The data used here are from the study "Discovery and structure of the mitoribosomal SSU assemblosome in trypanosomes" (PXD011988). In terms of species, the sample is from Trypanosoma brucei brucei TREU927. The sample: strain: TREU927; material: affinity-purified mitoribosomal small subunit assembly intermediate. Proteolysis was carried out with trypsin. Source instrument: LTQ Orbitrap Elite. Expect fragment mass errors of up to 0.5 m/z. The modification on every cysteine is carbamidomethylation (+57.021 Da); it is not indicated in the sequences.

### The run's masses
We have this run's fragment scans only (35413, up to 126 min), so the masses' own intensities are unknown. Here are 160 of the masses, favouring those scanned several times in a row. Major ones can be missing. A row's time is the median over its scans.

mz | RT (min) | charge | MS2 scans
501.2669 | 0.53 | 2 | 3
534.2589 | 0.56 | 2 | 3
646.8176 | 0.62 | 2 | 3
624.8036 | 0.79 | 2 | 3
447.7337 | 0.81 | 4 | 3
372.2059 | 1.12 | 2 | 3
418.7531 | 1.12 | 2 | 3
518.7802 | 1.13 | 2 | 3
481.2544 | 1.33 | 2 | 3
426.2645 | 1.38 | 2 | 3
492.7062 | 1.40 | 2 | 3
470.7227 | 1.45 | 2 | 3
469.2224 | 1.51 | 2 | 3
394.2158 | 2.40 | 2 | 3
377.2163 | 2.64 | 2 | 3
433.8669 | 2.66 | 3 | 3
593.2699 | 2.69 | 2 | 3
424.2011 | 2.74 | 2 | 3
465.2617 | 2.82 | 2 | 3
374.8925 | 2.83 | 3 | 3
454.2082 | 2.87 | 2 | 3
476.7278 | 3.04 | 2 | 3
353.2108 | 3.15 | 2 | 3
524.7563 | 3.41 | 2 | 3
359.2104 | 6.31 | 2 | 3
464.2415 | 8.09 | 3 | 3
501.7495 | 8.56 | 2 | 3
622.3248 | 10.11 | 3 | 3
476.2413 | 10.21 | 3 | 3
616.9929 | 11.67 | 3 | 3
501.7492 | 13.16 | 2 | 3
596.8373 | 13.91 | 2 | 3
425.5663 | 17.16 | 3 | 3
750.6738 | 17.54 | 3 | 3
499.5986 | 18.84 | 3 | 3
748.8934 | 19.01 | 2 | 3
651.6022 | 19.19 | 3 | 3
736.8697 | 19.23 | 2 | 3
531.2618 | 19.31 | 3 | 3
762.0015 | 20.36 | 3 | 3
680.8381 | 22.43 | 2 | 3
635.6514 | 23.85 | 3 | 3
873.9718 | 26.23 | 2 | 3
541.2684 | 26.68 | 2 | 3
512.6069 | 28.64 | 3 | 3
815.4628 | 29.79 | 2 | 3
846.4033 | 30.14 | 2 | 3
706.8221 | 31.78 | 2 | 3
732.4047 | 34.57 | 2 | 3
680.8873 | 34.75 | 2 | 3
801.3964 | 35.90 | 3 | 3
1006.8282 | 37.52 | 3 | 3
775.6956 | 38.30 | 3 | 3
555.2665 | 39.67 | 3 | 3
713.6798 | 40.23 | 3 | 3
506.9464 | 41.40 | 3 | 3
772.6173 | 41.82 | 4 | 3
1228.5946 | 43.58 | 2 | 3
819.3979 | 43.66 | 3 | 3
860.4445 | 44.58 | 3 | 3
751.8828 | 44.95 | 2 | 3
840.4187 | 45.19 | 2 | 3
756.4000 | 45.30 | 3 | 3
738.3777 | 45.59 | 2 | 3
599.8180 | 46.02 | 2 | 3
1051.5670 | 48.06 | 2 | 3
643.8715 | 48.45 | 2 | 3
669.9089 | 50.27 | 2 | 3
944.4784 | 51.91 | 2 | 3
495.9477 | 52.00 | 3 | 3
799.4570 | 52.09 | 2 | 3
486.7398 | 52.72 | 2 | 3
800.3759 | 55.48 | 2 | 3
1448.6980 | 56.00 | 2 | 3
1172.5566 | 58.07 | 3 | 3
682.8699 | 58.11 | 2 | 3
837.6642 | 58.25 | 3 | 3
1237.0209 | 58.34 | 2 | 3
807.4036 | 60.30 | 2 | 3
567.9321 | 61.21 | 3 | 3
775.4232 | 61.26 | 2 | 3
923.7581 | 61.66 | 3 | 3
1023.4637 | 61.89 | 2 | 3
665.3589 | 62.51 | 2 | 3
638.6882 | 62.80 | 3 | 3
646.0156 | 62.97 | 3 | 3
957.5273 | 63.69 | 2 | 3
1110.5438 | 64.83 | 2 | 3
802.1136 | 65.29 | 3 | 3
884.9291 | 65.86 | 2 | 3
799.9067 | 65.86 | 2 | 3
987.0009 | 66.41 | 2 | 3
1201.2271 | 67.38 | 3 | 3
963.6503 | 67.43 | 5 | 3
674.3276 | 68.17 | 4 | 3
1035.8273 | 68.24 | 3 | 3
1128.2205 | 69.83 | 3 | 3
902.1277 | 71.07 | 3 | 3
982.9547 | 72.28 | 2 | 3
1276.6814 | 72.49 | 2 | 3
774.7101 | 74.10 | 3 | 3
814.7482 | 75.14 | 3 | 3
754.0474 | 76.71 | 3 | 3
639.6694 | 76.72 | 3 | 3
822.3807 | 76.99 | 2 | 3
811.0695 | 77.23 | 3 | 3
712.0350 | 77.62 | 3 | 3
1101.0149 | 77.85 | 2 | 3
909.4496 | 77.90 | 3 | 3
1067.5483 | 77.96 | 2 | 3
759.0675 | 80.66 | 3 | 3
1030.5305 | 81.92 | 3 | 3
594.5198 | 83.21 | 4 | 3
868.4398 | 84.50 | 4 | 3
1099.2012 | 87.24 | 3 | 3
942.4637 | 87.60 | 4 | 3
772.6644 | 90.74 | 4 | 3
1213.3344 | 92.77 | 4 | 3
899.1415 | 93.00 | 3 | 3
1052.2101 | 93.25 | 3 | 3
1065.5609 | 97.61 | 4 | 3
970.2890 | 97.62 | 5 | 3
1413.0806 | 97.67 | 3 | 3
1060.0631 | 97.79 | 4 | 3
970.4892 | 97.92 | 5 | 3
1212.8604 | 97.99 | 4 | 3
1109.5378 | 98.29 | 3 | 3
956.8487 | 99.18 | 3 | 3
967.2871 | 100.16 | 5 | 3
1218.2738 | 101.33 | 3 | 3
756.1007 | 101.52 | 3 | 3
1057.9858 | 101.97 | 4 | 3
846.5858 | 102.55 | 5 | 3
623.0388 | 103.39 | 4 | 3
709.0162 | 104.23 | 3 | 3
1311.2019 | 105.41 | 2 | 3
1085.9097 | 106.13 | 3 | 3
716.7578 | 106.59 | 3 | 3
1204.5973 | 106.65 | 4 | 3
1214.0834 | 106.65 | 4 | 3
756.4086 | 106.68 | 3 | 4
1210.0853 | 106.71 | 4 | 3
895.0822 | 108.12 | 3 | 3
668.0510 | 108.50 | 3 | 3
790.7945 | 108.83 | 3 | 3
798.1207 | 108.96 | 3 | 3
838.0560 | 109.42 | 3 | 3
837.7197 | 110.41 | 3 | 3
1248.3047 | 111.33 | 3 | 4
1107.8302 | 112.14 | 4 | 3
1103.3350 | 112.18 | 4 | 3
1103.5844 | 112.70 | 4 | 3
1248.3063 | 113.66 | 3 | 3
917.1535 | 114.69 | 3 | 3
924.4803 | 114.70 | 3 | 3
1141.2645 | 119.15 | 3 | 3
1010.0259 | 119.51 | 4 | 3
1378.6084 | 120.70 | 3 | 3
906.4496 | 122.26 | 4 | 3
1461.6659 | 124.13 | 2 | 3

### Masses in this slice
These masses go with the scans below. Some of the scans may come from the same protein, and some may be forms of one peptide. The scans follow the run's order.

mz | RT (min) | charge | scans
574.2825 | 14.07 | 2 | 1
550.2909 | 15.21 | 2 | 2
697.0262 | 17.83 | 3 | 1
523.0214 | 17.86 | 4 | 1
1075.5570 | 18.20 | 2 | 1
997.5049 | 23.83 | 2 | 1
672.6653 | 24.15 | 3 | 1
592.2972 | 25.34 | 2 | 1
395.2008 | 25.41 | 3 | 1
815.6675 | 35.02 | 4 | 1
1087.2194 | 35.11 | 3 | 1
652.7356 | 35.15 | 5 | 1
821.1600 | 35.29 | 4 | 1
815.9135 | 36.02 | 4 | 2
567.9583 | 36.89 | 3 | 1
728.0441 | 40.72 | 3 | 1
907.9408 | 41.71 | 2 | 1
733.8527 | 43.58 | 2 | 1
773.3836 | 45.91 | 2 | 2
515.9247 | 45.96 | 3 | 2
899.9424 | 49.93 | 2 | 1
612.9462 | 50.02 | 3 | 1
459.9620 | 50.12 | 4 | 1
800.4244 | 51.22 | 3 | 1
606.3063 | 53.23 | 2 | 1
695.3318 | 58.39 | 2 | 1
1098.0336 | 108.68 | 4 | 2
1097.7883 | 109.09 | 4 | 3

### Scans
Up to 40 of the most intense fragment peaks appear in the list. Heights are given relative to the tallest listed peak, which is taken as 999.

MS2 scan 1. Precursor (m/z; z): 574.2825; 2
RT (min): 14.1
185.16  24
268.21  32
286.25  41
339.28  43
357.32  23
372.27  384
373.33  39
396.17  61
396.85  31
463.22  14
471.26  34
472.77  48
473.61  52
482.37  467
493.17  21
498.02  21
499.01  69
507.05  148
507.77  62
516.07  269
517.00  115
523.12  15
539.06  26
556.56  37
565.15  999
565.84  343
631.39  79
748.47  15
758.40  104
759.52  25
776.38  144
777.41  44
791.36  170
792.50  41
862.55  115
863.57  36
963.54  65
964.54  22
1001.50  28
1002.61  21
Sequences that fit:
#1 ALTACCVPGAK [99%]
Interpreted peaks: 565.15 is parent-H2O++, 482.37 is y9++, 372.27 is y4, 791.36 is y7, 776.38 is b7, 862.55 is y8, 758.40 is b7-H2O, 631.39 is y6, 963.54 is y9, 396.17 is y7++, 777.41 is b7 13C, 339.28 is b4-H2O, 792.50 is y7 13C, 286.25 is b3, 373.33 is y4 13C, 863.57 is y8 13C, 471.26 is y5, 268.21 is b3-H2O, 1001.50 is b10, 539.06 is y10++, 759.52 is b7-H2O 13C, 185.16 is b2, 357.32 is b4, 964.54 is y9 13C, 1002.61 is b10 13C

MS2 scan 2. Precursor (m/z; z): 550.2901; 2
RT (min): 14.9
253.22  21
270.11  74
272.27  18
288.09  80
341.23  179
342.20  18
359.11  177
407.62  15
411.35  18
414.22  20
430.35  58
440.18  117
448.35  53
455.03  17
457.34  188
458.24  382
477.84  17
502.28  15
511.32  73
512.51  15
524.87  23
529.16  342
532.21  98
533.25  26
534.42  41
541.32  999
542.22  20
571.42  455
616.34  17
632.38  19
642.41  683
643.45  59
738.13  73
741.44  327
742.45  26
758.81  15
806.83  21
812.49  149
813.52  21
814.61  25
Sequences that fit:
#1 DATAVAPEVAR [99%]
Interpreted peaks: 541.32 is parent-H2O++, 642.41 is y6, 571.42 is y5, 458.24 is b5, 529.16 is b6, 741.44 is y7, 457.34 is y9++ or y4-NH3, 341.23 is b4-H2O, 359.11 is b4, 812.49 is y8, 440.18 is b5-H2O, 288.09 is b3, 270.11 is b3-H2O, 511.32 is b6-H2O, 643.45 is y6 13C, 448.35 is y9-H2O++, 742.45 is y7 13C, 813.52 is y8 13C, 512.51 is b6-H2O 13C

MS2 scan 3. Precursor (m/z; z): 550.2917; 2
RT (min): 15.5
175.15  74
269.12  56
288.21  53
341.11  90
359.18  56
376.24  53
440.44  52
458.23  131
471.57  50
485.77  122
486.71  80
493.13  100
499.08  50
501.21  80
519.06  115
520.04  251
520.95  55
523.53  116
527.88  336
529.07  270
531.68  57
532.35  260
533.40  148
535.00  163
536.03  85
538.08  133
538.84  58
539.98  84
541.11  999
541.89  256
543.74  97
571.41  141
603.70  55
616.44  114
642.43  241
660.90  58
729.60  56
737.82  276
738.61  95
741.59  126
The same precursor as scan 2. Shared peaks include that scan's b3, b4, b5, y5, y6 and y7.
Sequences that fit:
#1 DATAVAPEVAR [99%]
Interpreted peaks: 541.11 is parent-H2O++, 642.43 is y6, 571.41 is y5, 458.23 is b5, 741.59 is y7, 493.13 is y10++, 341.11 is b4-H2O, 175.15 is y1, 359.18 is b4, 288.21 is b3, 440.44 is b5-H2O

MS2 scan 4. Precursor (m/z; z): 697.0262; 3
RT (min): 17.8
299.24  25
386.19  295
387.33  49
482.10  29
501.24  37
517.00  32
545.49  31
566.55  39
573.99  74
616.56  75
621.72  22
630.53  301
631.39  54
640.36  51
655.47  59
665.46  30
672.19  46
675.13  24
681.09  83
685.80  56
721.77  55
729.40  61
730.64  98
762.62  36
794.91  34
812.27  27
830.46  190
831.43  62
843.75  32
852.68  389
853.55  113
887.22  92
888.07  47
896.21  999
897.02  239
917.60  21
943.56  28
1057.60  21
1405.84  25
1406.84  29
Sequences that fit:
#1 LGKPAVVDHDNITVEDPNR [99%]
Interpreted peaks: 896.21 is y16++, 852.68 is b16++, 630.53 is b12++ or y5, 386.19 is y3, 830.46 is y7, 730.64 is b14++, 887.22 is y16-H2O++, 681.09 is b13++, 573.99 is b11++, 831.43 is y7 13C, 729.40 is y6, 655.47 is y11++, 387.33 is y3 13C, 566.55 is b6, 501.24 is y4, 794.91 is b15++, 517.00 is b10++, 665.46 is b7, 943.56 is y8, 299.24 is b3, 1057.60 is y9, 917.60 is b9

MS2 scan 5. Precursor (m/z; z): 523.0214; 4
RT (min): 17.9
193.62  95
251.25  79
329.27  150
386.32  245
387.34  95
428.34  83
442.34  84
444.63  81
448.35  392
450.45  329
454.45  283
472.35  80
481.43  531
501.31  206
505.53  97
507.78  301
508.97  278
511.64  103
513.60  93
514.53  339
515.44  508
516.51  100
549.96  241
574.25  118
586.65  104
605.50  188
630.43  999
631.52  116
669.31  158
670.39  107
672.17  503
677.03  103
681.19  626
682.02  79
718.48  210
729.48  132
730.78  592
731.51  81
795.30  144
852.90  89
Same neutral mass as scan 4, at another charge and at about the same time. Recurring here: that scan's b11++, b13++, b14++, b15++, b16++, y3, y4 and y6.
Sequences that fit:
#1 LGKPAVVDHDNITVEDPNR [90%]
Interpreted peaks: 630.43 is y5, 681.19 is b13++, 730.78 is b14++, 672.17 is b13-H2O++, 450.45 is b9-H2O++ or b5-NH3, 454.45 is b13+++, 386.32 is y3, 501.31 is y4, 795.30 is b15++, 729.48 is y6, 574.25 is b11++, 631.52 is y5 13C, 852.90 is b16++, 472.35 is y8++, 251.25 is y4++

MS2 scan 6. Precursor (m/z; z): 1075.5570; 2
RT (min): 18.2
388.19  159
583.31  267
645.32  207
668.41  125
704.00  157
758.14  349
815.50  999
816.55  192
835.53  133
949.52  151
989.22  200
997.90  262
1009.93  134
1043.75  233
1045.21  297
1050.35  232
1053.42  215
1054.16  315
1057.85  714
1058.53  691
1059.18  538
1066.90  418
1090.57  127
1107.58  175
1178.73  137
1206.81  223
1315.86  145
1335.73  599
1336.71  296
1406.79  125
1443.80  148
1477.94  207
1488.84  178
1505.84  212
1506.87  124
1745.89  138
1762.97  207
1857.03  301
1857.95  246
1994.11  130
Sequences that fit:
#1 RHAQTLQNSAVEAVGAENVR [99%]
Interpreted peaks: 815.50 is y8, 1335.73 is b12, 1066.90 is parent-H2O++, 1857.03 is y18, 1336.71 is b12 13C, 997.90 is y19++, 1857.95 is y18 13C, 1043.75 is y10, 1206.81 is b11, 1505.84 is b14, 645.32 is y6, 1762.97 is b17, 816.55 is y8 13C, 1488.84 is b14-NH3, 1107.58 is b10, 388.19 is y3, 704.00 is b13++, 949.52 is b8, 1443.80 is y14, 1315.86 is y13, 1745.89 is b17-NH3, 1178.73 is a11, 835.53 is b7, 1994.11 is y19, 1090.57 is b10-NH3, 668.41 is b12++, 1406.79 is b13, 1506.87 is b14 13C

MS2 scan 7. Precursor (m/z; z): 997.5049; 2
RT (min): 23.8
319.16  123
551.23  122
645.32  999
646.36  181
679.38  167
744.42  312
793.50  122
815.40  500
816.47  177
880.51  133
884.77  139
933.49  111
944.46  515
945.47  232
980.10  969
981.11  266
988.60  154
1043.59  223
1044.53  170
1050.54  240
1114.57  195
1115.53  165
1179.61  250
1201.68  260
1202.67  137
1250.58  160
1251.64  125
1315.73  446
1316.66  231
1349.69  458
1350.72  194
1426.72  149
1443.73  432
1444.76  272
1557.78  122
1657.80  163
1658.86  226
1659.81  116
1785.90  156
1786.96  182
Compared with scan 6, the neutral mass is about 156.10 Da lighter. Shared peaks include that scan's y6, y8, y10, y13 and y14. Shifted by that mass: that scan's b7 to 679.38 (b6 here), b8 to 793.50 (b7 here), b11 to 1050.54 (b10 here), b12 to 1179.61 (b11 here), b13 to 1250.58 (b12 here).
Sequences that fit:
#1 HAQTLQNSAVEAVGAENVR [99%]
Interpreted peaks: 645.32 is y6, 944.46 is y9, 815.40 is y8, 1349.69 is b13, 1315.73 is y13, 1443.73 is y14, 744.42 is y7, 1444.76 is y14 13C, 1201.68 is y12, 1179.61 is b11, 1050.54 is b10, 945.47 is y9 13C, 1316.66 is y13 13C, 1043.59 is y10, 1114.57 is y11, 1350.72 is b13 13C, 1786.96 is y17 13C, 646.36 is y6 13C, 816.47 is y8 13C, 1044.53 is y10 13C, 679.38 is b6, 1115.53 is y11 13C, 1657.80 is y16, 1250.58 is b12, 1785.90 is y17, 988.60 is parent-H2O++, 1426.72 is y14-NH3, 1202.67 is y12 13C, 880.51 is b8, 1251.64 is b12 13C, 319.16 is b3-H2O, 551.23 is b5, 793.50 is b7, 933.49 is b9-H2O

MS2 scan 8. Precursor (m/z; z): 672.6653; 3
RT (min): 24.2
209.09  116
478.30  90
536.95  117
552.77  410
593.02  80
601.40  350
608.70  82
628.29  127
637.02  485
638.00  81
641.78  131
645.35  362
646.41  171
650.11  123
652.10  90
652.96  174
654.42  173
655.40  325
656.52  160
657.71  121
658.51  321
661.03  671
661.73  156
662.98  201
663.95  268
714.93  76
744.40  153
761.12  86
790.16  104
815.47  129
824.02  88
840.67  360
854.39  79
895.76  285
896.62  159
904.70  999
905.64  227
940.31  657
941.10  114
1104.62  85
Sequences that fit: unassigned

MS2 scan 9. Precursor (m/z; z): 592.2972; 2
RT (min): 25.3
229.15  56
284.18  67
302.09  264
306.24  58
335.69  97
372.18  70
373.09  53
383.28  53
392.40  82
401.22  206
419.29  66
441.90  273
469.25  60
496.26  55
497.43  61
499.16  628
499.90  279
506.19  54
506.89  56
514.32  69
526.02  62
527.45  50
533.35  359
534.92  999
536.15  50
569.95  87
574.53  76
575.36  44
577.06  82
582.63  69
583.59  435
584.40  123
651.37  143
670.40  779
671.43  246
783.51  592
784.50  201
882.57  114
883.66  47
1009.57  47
Sequences that fit:
#1 DGEVLHNLMR [99%]
Interpreted peaks: 534.92 is y9++, 670.40 is y5, 783.51 is y6, 583.59 is parent-H2O++, 533.35 is y4, 441.90 is y7++, 302.09 is b3, 671.43 is y5 13C, 401.22 is b4, 784.50 is y6 13C, 651.37 is b6, 882.57 is y7, 335.69 is y5++, 392.40 is y6++, 514.32 is b5, 284.18 is b3-H2O, 419.29 is y3, 306.24 is y2, 496.26 is b5-H2O, 883.66 is y7 13C, 1009.57 is b9

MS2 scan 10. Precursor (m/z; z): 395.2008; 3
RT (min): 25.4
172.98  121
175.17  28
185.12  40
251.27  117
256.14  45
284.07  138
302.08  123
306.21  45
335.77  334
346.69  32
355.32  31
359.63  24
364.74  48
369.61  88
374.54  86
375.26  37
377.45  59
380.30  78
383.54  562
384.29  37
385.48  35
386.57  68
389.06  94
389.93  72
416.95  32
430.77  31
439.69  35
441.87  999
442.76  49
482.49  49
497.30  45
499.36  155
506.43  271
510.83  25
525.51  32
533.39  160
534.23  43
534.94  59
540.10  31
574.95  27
Same neutral mass as scan 9, at another charge and at about the same time. Recurring here: that scan's b3, y2, y4, y5++, y7++ and y9++.
Sequences that fit:
#1 DGEVLHNLMR [99%]
Interpreted peaks: 441.87 is y7++, 383.54 is b7++, 335.77 is y5++, 506.43 is y8++, 533.39 is y4, 284.07 is b3-H2O, 302.08 is b3, 172.98 is b2, 534.94 is y9++, 306.21 is y2, 534.23 is y4 13C, 175.17 is y1

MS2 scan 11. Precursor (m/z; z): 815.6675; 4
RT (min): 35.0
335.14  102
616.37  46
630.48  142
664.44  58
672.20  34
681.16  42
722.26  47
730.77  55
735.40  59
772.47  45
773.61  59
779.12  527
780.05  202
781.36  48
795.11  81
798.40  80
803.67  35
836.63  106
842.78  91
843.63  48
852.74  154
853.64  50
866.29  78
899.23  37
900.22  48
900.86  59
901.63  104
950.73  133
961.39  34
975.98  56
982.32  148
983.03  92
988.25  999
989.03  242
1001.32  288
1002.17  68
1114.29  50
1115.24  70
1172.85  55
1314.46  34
Against scan 4, the neutral mass is about 1170.58 Da heavier. The peaks in common include scan 4's b13++, b15++ and b16++.
Sequences that fit:
#1 LGKPAVVDHDNITVEDPNRVGLNAATLDCR [99%]
Interpreted peaks: 988.25 is y27+++, 779.12 is y14++, 1001.32 is y18++, 852.74 is b16++, 630.48 is b12++, 950.73 is y17++, 836.63 is y15++, 335.14 is y2, 842.78 is b24+++, 795.11 is b15++, 735.40 is y6, 664.44 is y5, 1114.29 is b21++, 681.16 is b13++

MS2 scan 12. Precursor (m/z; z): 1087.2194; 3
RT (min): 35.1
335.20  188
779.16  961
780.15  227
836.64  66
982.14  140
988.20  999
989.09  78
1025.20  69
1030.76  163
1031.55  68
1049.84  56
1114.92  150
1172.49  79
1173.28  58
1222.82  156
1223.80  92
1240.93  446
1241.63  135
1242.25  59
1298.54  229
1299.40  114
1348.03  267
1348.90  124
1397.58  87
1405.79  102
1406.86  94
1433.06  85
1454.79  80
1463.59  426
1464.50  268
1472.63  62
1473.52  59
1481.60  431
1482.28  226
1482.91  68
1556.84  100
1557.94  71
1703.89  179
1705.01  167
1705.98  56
Same neutral mass as scan 11, at another charge and at about the same time. Shared peaks include that scan's y2, y14++, y15++ and y27+++.
Sequences that fit:
#1 LGKPAVVDHDNITVEDPNRVGLNAATLDCR [90%]
Interpreted peaks: 988.20 is y27+++, 779.16 is y14++, 1240.93 is y22++, 1481.60 is y27++, 1463.59 is b28++, 1348.03 is y24++, 1298.54 is y23++ or b25++, 335.20 is y2, 1703.89 is b16, 1705.01 is b16 13C, 1030.76 is y28+++, 1114.92 is y20++, 1241.63 is b12-H2O, 1405.79 is b27++, 1556.84 is y14, 1397.58 is y25++ or b27-NH3++, 1433.06 is y26++, 1557.94 is y14 13C, 836.64 is y15++, 1049.84 is y29+++

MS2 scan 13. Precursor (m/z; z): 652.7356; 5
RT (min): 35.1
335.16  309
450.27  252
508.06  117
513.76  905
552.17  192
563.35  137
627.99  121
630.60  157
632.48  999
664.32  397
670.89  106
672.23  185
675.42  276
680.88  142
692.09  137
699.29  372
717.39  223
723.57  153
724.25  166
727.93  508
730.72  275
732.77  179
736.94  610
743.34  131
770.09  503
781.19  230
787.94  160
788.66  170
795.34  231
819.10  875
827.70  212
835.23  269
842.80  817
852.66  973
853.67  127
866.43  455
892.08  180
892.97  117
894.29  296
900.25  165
Same neutral mass as scan 11, at another charge and at about the same time. Shared peaks include that scan's b12++, b13++, b15++, b16++, b24+++, y2 and y5.
Sequences that fit:
#1 LGKPAVVDHDNITVEDPNRVGLNAATLDCR [99%]
Interpreted peaks: 852.66 is b16++, 819.10 is b23+++, 842.80 is b24+++, 866.43 is b25+++, 664.32 is y5, 335.16 is y2, 730.72 is b14++ or y13++, 450.27 is y3, 795.34 is b15++, 717.39 is y6-H2O, 827.70 is y22+++ or y15-H2O++, 892.08 is b17-H2O++ or y16-H2O++, 724.25 is b20+++, 630.60 is b12++, 680.88 is b13++, 563.35 is y4, 743.34 is b21+++ or y20+++

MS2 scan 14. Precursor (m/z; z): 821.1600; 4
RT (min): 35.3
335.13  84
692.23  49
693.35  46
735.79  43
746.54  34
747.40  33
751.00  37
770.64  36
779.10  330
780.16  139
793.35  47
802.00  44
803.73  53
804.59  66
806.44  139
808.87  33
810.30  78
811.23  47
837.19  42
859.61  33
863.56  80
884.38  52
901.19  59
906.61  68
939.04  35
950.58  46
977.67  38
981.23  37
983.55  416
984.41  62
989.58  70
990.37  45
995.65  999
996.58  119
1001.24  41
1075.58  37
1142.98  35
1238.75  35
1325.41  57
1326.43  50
Sequences that fit:
#1 LGKPAVVDHDNITVEDPNRVGLNAATLDCR plus a sodium ion in place of a proton (+21.982 Da), site not determined [40%]
#2 other [60%]
Interpreted peaks: 983.55 is b28+++, 779.10 is y14++, 806.44 is y7, 335.13 is y2, 863.56 is b16++, 950.58 is y17++, 1001.24 is y18++, 1238.75 is b23++

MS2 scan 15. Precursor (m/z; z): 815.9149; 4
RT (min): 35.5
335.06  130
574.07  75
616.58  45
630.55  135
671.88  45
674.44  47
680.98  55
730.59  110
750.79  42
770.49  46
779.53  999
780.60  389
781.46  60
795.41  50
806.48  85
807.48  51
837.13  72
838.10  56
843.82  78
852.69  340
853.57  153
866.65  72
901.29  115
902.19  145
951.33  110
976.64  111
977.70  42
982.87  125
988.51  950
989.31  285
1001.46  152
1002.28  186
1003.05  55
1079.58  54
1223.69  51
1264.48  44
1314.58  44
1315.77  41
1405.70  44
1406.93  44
Sequences that fit:
#1 LGKPAVVDHDNITVEDPN[Deamidated]RVGLNAATLDCR [50%]
#2 LGKPAVVDHDNITVEDPNRVGLN[Deamidated]AATLDCR [30%]
#3 other [20%]
The site of the modification is ambiguous.
Interpreted peaks (first sequence): 779.53 is y14++, 988.51 is y27+++, 852.69 is b16++, 1001.46 is y18++, 630.55 is b12++, 335.06 is y2, 901.29 is b17++, 976.64 is b28+++, 730.59 is b14++, 951.33 is y17++, 806.48 is y7, 574.07 is b11++, 837.13 is y15++, 680.98 is b13++, 807.48 is y7 13C

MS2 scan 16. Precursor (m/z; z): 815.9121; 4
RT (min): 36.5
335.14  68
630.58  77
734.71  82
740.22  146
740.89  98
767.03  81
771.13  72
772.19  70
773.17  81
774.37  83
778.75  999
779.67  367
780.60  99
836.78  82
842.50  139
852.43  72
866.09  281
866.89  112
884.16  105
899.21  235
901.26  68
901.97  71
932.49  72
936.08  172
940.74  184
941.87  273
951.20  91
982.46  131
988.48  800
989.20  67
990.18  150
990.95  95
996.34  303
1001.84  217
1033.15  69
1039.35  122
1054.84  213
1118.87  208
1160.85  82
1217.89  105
Sequences that fit:
#1 LGKPAVVDHDNITVEDPN[Deamidated]RVGLNAATLDCR [50%]
#2 LGKPAVVDHDNITVEDPNRVGLN[Deamidated]AATLDCR [30%]
#3 other [20%]
The site of the modification is ambiguous.
Interpreted peaks (first sequence): 988.48 is y27+++, 866.09 is y23+++, 899.21 is y24+++, 1001.84 is y18++, 951.20 is y17++, 630.58 is b12++, 852.43 is b16++, 335.14 is y2

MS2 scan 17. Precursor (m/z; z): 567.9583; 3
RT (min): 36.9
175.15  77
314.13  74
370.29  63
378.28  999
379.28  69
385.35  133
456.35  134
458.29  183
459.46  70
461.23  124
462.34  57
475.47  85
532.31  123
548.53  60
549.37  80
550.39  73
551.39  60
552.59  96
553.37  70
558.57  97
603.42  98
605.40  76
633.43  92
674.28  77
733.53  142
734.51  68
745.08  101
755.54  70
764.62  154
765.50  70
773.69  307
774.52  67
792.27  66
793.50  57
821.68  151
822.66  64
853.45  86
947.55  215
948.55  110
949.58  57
Sequences that fit:
#1 RGPFFQVDNYFRR [99%]
Interpreted peaks: 378.28 is y5++, 773.69 is y12++, 947.55 is b8, 458.29 is b4, 764.62 is b12++ or y12-H2O++, 733.53 is b6, 461.23 is y3-NH3, 948.55 is b8 13C, 745.08 is y11++, 853.45 is y6-NH3, 549.37 is y8++, 175.15 is y1, 605.40 is b5, 459.46 is b4 13C, 734.51 is b6 13C

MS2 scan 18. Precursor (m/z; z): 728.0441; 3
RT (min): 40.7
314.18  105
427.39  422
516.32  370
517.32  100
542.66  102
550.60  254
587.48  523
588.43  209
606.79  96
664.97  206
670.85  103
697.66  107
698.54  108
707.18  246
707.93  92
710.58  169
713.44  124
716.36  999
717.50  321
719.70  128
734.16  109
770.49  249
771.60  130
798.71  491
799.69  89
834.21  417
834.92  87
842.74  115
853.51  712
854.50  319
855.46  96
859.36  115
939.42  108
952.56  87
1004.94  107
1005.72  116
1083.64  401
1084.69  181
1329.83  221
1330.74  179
Sequences that fit:
#1 LNRDGTLPTDFVHEAPLMR [90%]
Interpreted peaks: 716.36 is y6, 853.51 is y7, 587.48 is y5, 798.71 is b14++, 427.39 is y7++, 834.21 is b15++, 1083.64 is b10, 516.32 is y4, 717.50 is y6 13C, 854.50 is y7 13C, 550.60 is y9++, 770.49 is b7, 707.18 is y12++, 1329.83 is b12, 588.43 is y5 13C, 1084.69 is b10 13C, 1330.74 is b12 13C, 771.60 is b7 13C, 842.74 is y15++, 734.16 is b13++, 939.42 is b17++, 1004.94 is b18++, 542.66 is b10++, 517.32 is y4 13C, 606.79 is b11-H2O++, 952.56 is y8

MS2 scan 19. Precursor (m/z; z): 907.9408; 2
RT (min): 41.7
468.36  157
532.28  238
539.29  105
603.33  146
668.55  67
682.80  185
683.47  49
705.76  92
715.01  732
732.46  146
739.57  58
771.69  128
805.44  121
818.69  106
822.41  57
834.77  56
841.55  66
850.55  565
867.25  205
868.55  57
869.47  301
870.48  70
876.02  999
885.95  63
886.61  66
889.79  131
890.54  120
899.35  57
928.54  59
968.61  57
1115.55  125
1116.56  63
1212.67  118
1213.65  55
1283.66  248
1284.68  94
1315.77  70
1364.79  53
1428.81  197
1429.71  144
Sequences that fit:
#1 DGTLPTDFVHEAPLM[Oxidation]R [99%]
Interpreted peaks: 715.01 is y12++, 850.55 is y15++, 869.47 is y7, 1283.66 is b12, 532.28 is y4, 1428.81 is y12, 603.33 is y5, 732.46 is y6, 1429.71 is y12 13C, 771.69 is y13++, 1115.55 is y9, 1212.67 is b11, 1284.68 is b12 13C, 870.48 is y7 13C, 841.55 is y15-H2O++, 1116.56 is y9 13C, 928.54 is b9-H2O, 968.61 is y8

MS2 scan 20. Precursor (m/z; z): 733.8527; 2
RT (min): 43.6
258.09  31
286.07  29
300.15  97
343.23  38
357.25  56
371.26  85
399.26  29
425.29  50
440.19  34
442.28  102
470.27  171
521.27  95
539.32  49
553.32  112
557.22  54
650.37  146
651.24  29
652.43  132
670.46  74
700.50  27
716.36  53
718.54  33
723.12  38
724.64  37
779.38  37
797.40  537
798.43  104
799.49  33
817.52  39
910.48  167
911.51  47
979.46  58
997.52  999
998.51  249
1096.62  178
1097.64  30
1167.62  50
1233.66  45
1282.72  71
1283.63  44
Sequences that fit:
#1 LADAVSIFEDGN[Deamidated]SK [95%]
Interpreted peaks: 997.52 is y9, 797.40 is y7, 998.51 is y9 13C, 1096.62 is y10, 470.27 is b5, 910.48 is y8, 650.37 is y6, 652.43 is b7-H2O, 798.43 is y7 13C, 442.28 is a5, 300.15 is b3, 521.27 is y5, 371.26 is b4, 670.46 is b7, 1282.72 is y12, 979.46 is y9-H2O, 557.22 is b6, 1167.62 is y11, 539.32 is b6-H2O, 911.51 is y8 13C, 1233.66 is b12, 1283.63 is y12 13C, 817.52 is b8, 343.23 is a4, 779.38 is y7-H2O, 1097.64 is y10 13C, 651.24 is y6 13C, 399.26 is y7++

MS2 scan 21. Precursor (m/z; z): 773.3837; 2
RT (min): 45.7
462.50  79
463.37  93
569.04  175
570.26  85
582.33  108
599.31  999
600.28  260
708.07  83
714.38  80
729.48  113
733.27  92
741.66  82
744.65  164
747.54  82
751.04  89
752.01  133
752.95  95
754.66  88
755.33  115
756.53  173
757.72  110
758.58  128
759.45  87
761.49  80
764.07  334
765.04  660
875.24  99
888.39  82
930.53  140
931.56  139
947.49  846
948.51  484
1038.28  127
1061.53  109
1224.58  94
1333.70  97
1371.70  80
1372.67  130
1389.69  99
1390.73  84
Sequences that fit:
#1 RGPFFQVDNYFR [99%]
Interpreted peaks: 599.31 is y4, 947.49 is b8, 948.51 is b8 13C, 764.07 is parent-H2O++, 600.28 is y4 13C, 930.53 is b8-NH3, 1372.67 is y11-NH3, 1061.53 is b9, 582.33 is y4-NH3, 1389.69 is y11, 1224.58 is b10, 733.27 is b6, 1390.73 is y11 13C, 1371.70 is b11, 714.38 is y5, 462.50 is y7-H2O++

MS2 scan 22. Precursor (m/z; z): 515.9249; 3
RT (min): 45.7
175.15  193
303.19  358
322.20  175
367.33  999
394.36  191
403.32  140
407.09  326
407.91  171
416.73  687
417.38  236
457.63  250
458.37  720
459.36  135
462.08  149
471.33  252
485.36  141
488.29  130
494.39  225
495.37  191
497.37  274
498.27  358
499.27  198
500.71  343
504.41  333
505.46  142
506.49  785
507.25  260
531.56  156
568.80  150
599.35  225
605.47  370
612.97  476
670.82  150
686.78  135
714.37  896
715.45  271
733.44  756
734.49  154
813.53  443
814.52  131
Same neutral mass as scan 21, in a different charge state and at about the same time. Shared peaks include that scan's b6, y4 and y5.
Sequences that fit:
#1 RGPFFQVDNYFR [99%]
Interpreted peaks: 367.33 is b6++, 714.37 is y5, 733.44 is b6, 458.37 is b4, 416.73 is b7++, 612.97 is b10++, 813.53 is y6, 605.47 is b5, 303.19 is b5++, 407.09 is y6++, 471.33 is y7++, 599.35 is y4, 175.15 is y1, 322.20 is y2, 531.56 is b9++, 734.49 is b6 13C, 485.36 is y3, 459.36 is b4 13C

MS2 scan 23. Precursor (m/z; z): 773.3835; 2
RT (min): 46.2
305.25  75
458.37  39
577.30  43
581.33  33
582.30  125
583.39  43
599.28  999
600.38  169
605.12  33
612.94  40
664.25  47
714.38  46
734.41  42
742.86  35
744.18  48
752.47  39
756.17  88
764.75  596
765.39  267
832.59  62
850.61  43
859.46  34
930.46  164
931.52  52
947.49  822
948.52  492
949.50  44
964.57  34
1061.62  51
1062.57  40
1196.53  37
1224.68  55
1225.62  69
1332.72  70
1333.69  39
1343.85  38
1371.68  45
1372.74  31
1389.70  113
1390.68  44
Same precursor as scan 21 and at about the same time. Recurring here: scan 21's b8, b9, b10, y4, y5 and y11.
Sequences that fit:
#1 RGPFFQVDNYFR [99%]
Interpreted peaks: 599.28 is y4, 947.49 is b8, 764.75 is parent-H2O++, 948.52 is b8 13C, 600.38 is y4 13C, 930.46 is b8-NH3, 582.30 is y4-NH3, 1389.70 is y11, 305.25 is y2-NH3, 1332.72 is y10, 832.59 is b7, 1224.68 is b10, 931.52 is b8-NH3 13C, 1061.62 is b9, 714.38 is y5, 1390.68 is y11 13C, 583.39 is y4-NH3 13C, 577.30 is a5, 1062.57 is b9 13C, 458.37 is b4, 1333.69 is y10 13C, 581.33 is y4-H2O

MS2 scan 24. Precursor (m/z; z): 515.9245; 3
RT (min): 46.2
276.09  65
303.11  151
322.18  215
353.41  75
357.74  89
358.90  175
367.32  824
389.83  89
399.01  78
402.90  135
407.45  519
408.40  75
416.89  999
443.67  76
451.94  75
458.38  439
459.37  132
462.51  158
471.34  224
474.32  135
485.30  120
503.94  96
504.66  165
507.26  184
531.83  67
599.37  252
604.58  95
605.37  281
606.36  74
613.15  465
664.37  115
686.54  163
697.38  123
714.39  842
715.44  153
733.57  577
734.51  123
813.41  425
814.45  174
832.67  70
The same neutral mass as scan 23, at another charge and at about the same time. Recurring here: that scan's b4, b7, y4 and y5.
Sequences that fit:
#1 RGPFFQVDNYFR [99%]
Interpreted peaks: 416.89 is b7++, 714.39 is y5, 367.32 is b6++, 733.57 is b6, 407.45 is y6++, 613.15 is b10++, 458.38 is b4, 813.41 is y6, 605.37 is b5, 599.37 is y4, 471.34 is y7++, 322.18 is y2, 814.45 is y6 13C, 686.54 is b11++ or y11-H2O++, 474.32 is b8++, 459.37 is b4 13C, 697.38 is y5-NH3, 734.51 is b6 13C, 485.30 is y3, 357.74 is y5++, 606.36 is b5 13C, 832.67 is b7

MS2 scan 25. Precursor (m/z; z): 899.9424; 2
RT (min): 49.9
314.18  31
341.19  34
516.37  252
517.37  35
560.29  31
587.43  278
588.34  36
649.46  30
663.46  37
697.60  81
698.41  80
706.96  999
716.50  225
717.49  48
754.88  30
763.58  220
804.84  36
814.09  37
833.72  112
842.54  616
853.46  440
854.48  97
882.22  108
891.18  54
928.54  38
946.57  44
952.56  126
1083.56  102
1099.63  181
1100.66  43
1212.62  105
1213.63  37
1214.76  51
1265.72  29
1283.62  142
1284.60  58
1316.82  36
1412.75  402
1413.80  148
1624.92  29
Relative to scan 19, the neutral mass is about 16.00 Da lighter. Recurring here: scan 19's b11 and b12. Moved by the same mass: scan 19's y4 to 516.37, y5 to 587.43, y6 to 716.50, y7 to 853.46, y8 to 952.56.
Sequences that fit:
#1 DGTLPTDFVHEAPLMR [99%]
Interpreted peaks: 706.96 is y12++, 842.54 is y15++, 853.46 is y7, 1412.75 is y12, 587.43 is y5, 516.37 is y4, 716.50 is y6, 763.58 is y13++, 1099.63 is y9, 1413.80 is y12 13C, 1283.62 is b12, 952.56 is y8, 833.72 is y15-H2O++, 1212.62 is b11, 1083.56 is b10, 854.48 is y7 13C, 1284.60 is b12 13C, 891.18 is parent-H2O++, 1214.76 is y10, 717.49 is y6 13C, 946.57 is b9, 1100.66 is y9 13C, 928.54 is b9-H2O, 814.09 is y14++, 1213.63 is b11 13C, 588.34 is y5 13C, 517.37 is y4 13C, 649.46 is y11-H2O++, 1624.92 is b15, 1265.72 is b12-H2O

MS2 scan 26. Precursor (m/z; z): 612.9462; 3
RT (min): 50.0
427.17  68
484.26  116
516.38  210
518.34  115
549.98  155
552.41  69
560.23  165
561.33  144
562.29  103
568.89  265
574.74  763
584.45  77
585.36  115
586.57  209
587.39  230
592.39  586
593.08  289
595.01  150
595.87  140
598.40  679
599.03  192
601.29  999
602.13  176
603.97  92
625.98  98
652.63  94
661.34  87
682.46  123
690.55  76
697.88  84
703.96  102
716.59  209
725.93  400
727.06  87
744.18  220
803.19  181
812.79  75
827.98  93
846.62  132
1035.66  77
Compared with scan 25, this peptide measures about 37.95 Da heavier. Shared peaks include scan 25's y4 and y5. Moved by the same mass, divided by the ion's charge: that scan's y12++ to 725.93.
Sequences that fit:
#1 DGTLPTDFVHEAPLMR plus a calcium ion in place of two protons (+37.947 Da), site not determined [90%]
Interpreted peaks: 574.74 is y15+++, 725.93 is y12++, 587.39 is y5, 516.38 is y4, 484.26 is b5, 585.36 is b6, 625.98 is b11++, 661.34 is b12++, 552.41 is b10-H2O++, 427.17 is y7++

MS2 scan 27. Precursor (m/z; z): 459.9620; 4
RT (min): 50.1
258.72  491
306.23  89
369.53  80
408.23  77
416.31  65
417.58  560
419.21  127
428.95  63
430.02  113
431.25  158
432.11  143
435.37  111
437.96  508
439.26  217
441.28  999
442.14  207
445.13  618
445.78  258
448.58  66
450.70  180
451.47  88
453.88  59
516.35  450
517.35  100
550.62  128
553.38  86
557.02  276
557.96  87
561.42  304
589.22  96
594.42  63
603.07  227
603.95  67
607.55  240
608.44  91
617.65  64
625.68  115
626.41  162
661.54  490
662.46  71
Same neutral mass as scan 26, in a different charge state and at about the same time. Shared peaks include scan 26's b11++, b12++ and y4.
Sequences that fit:
#1 DGTLPTDFVHEAPLMR plus a calcium ion in place of two protons (+37.947 Da), site not determined [90%]
Interpreted peaks: 258.72 is y4++, 661.54 is b12++, 516.35 is y4, 561.42 is b10++, 550.62 is y9++, 419.21 is y3, 625.68 is b11++, 517.35 is y4 13C, 306.23 is y2

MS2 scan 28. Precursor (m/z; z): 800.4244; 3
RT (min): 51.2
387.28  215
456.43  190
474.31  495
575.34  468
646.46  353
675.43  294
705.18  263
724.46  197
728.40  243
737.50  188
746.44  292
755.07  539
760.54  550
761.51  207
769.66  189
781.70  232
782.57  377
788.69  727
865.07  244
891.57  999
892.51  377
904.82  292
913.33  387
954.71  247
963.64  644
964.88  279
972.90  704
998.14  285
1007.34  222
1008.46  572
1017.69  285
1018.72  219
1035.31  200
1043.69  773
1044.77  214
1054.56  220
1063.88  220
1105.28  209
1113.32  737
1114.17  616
Sequences that fit:
#1 EAIAAGKPITLNDDVMNATSLVR [99%]
Interpreted peaks: 891.57 is y8, 1043.69 is y20++, 1113.32 is b22++, 972.90 is y18++, 963.64 is b19++, 1008.46 is y19++, 760.54 is y7, 755.07 is b15++, 474.31 is y4, 575.34 is y5, 913.33 is b18++, 892.51 is y8 13C, 646.46 is y6, 998.14 is b20-H2O++, 954.71 is b19-H2O++, 1007.34 is b20++, 1054.56 is b21-H2O++, 1063.88 is b21++, 387.28 is y3, 761.51 is y7 13C, 724.46 is y13++, 456.43 is b5 or y4-H2O

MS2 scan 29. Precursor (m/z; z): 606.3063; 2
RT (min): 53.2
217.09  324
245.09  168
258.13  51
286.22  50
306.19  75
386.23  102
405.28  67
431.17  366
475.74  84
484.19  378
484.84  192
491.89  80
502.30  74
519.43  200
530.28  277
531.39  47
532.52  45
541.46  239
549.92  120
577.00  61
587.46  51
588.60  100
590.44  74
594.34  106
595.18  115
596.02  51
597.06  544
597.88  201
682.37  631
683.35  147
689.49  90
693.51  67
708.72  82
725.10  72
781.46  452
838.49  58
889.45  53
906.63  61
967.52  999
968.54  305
Sequences that fit:
#1 IMWVYNVMR [99%]
Interpreted peaks: 967.52 is y7, 682.37 is y5, 597.06 is parent-H2O++, 781.46 is y6, 484.19 is y7++, 431.17 is b3, 217.09 is a2, 968.54 is y7 13C, 530.28 is b4, 519.43 is y4, 245.09 is b2, 683.35 is y5 13C, 549.92 is y8++, 306.19 is y2, 693.51 is b5, 405.28 is y3, 906.63 is b7, 889.45 is b7-NH3, 531.39 is b4 13C

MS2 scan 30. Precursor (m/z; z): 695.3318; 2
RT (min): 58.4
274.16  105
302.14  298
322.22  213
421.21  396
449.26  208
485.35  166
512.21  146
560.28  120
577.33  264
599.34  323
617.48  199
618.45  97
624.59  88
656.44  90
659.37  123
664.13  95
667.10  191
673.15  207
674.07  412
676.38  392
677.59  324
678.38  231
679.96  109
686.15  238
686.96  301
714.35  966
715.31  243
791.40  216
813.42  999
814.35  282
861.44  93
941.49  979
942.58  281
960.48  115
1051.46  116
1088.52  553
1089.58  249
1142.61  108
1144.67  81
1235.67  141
Relative to scan 24, the neutral mass is about 156.10 Da lighter. The peaks in common include that scan's y2, y3, y4, y5 and y6. Shifted by that mass: that scan's b4 to 302.14 (b3 here), b5 to 449.26 (b4 here), b6 to 577.33 (b5 here), b7 to 676.38 (b6 here).
Sequences that fit:
#1 GPFFQVDNYFR [99%]
Interpreted peaks: 813.42 is y6, 941.49 is y7, 714.35 is y5, 1088.52 is y8, 421.21 is a4, 676.38 is b6, 599.34 is y4, 302.14 is b3, 814.35 is y6 13C, 942.58 is y7 13C, 577.33 is b5, 1089.58 is y8 13C, 715.31 is y5 13C, 791.40 is b7, 322.22 is y2, 449.26 is b4, 667.10 is y10++, 485.35 is y3, 1235.67 is y9, 659.37 is b6-NH3, 560.28 is b5-NH3, 1051.46 is b9-NH3, 274.16 is a3

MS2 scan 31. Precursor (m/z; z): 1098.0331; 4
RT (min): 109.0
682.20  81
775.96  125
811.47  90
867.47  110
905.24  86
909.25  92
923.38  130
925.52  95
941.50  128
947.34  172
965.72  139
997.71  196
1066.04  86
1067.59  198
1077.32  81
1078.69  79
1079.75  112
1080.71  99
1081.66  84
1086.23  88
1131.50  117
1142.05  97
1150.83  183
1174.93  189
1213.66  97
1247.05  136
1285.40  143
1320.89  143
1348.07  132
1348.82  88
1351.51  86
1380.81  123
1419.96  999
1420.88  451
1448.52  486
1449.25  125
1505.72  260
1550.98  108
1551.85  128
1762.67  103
Sequences that fit:
#1 EGSAPWSILGPLTAIGPTAEDTMVWLQQHYGDVDVMSIM[Oxidation]R isolated at M+1 [70%]
#2 EGSAPWSILGPLTAIGPTAEDTMVWLQQ[Deamidated]HYGDVDVM[Oxidation]SIMR [10%]
#3 EGSAPWSILGPLTAIGPTAEDTMVWLQQ[Deamidated]HYGDVDVMSIM[Oxidation]R [5%]
#4 EGSAPWSILGPLTAIGPTAEDTMVWLQ[Deamidated]QHYGDVDVMSIM[Oxidation]R [5%]
Interpreted peaks (first sequence): 1419.96 is y24++, 1448.52 is y25++, 1067.59 is a11, 997.71 is y16++ or y26-H2O+++, 1285.40 is y21++, 1320.89 is y22++, 1348.07 is b26++, 923.38 is b9-H2O, 941.50 is b9, 1551.85 is b16 13C, 1380.81 is b14, 867.47 is y7, 1550.98 is b16, 1348.82 is y36+++, 1078.69 is b11-NH3

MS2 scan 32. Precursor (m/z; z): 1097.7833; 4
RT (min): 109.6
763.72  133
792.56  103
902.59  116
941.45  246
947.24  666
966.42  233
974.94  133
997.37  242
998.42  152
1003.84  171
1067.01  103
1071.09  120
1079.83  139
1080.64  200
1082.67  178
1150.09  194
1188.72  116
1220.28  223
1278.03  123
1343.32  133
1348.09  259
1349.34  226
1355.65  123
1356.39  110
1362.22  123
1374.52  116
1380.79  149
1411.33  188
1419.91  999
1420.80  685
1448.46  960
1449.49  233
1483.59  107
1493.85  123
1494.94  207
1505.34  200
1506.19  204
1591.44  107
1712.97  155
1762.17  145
Sequences that fit:
#1 EGSAPWSILGPLTAIGPTAEDTMVWLQQHYGDVDVM[Oxidation]SIMR [35%]
#2 EGSAPWSILGPLTAIGPTAEDTMVWLQQHYGDVDVMSIM[Oxidation]R [20%]
#3 other [45%]
The site of the modification is ambiguous.
Interpreted peaks (first sequence): 1419.91 is y24++, 1448.46 is y25++, 947.24 is y24+++, 1348.09 is b26++, 941.45 is b9, 966.42 is y8, 1150.09 is y31+++, 1003.84 is y26+++, 1380.79 is b14, 974.94 is b20++, 1362.22 is y23-H2O++, 1493.85 is b15

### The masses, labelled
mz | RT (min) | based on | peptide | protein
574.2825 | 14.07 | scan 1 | ALTACCVPGAK | Uncharacterized protein (Q38ET1)
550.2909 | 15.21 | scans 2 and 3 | DATAVAPEVAR | Uncharacterized protein (Q38ET1)
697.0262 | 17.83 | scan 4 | LGKPAVVDHDNITVEDPNR | Uncharacterized protein (Q38ET1)
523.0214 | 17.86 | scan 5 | LGKPAVVDHDNITVEDPNR | Uncharacterized protein (Q38ET1)
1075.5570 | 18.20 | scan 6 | RHAQTLQNSAVEAVGAENVR | Uncharacterized protein (Q38ET1)
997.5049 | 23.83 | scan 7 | HAQTLQNSAVEAVGAENVR | Uncharacterized protein (Q38ET1)
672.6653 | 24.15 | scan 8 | unknown | -
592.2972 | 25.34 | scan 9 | DGEVLHNLMR | Uncharacterized protein (Q38ET1)
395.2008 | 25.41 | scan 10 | DGEVLHNLMR | Uncharacterized protein (Q38ET1)
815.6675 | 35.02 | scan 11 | LGKPAVVDHDNITVEDPNRVGLNAATLDCR | Uncharacterized protein (Q38ET1)
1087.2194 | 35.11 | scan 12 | LGKPAVVDHDNITVEDPNRVGLNAATLDCR | Uncharacterized protein (Q38ET1)
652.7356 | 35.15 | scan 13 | LGKPAVVDHDNITVEDPNRVGLNAATLDCR | Uncharacterized protein (Q38ET1)
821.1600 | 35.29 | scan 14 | LGKPAVVDHDNITVEDPNRVGLNAATLDCR, carrying a sodium ion in place of a proton (+21.982 Da) at an undetermined site (only a guess) | Uncharacterized protein (Q38ET1), if the peptide is right
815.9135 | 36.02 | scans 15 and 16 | LGKPAVVDHDNITVEDPN[Deamidated]RVGLNAATLDCR (only a guess) | Uncharacterized protein (Q38ET1), if the peptide is right
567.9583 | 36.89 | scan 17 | RGPFFQVDNYFRR | Uncharacterized protein (Q38ET1)
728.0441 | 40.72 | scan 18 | LNRDGTLPTDFVHEAPLMR | Uncharacterized protein (Q38ET1)
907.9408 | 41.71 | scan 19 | DGTLPTDFVHEAPLM[Oxidation]R | Uncharacterized protein (Q38ET1)
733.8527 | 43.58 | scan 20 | LADAVSIFEDGN[Deamidated]SK | Uncharacterized protein (Q38ET1)
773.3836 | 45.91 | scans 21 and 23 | RGPFFQVDNYFR | Uncharacterized protein (Q38ET1)
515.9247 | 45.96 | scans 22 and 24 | RGPFFQVDNYFR | Uncharacterized protein (Q38ET1)
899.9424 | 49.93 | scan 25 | DGTLPTDFVHEAPLMR | Uncharacterized protein (Q38ET1)
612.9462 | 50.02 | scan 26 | DGTLPTDFVHEAPLMR, carrying a calcium ion in place of two protons (+37.947 Da) at an undetermined site | Uncharacterized protein (Q38ET1)
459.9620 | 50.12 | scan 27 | DGTLPTDFVHEAPLMR with a calcium ion in place of two protons (+37.947 Da) (unlocalised) | Uncharacterized protein (Q38ET1)
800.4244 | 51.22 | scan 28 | EAIAAGKPITLNDDVMNATSLVR | Uncharacterized protein (Q38ET1)
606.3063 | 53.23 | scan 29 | IMWVYNVMR | Uncharacterized protein (Q38ET1)
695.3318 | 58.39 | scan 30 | GPFFQVDNYFR | Uncharacterized protein (Q38ET1)
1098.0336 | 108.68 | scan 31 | EGSAPWSILGPLTAIGPTAEDTMVWLQQHYGDVDVMSIM[Oxidation]R isolated at M+1 (modification uncertain) | Uncharacterized protein (Q38ET1)
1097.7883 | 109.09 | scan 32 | EGSAPWSILGPLTAIGPTAEDTMVWLQQHYGDVDVM[Oxidation]SIMR (only a guess) | Uncharacterized protein (Q38ET1), if the peptide is right

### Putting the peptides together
- Scans 1, 2, 3, 4, 5, 6, 7, 9, 10, 11, 12, 13, 17, 18, 19, 20, 21, 22, 23, 24, 25, 26, 27, 28, 29, 30 and 31: 16 peptides of Uncharacterized protein (Tb09.160.4750, Q38ET1). These scans cover residues 132-161, 170-182, 186-204, 236-260, 267-276, 287-295, 360-393 and 398-457 of its 666 residues. Scans 14, 15, 16 and 32 may belong here too.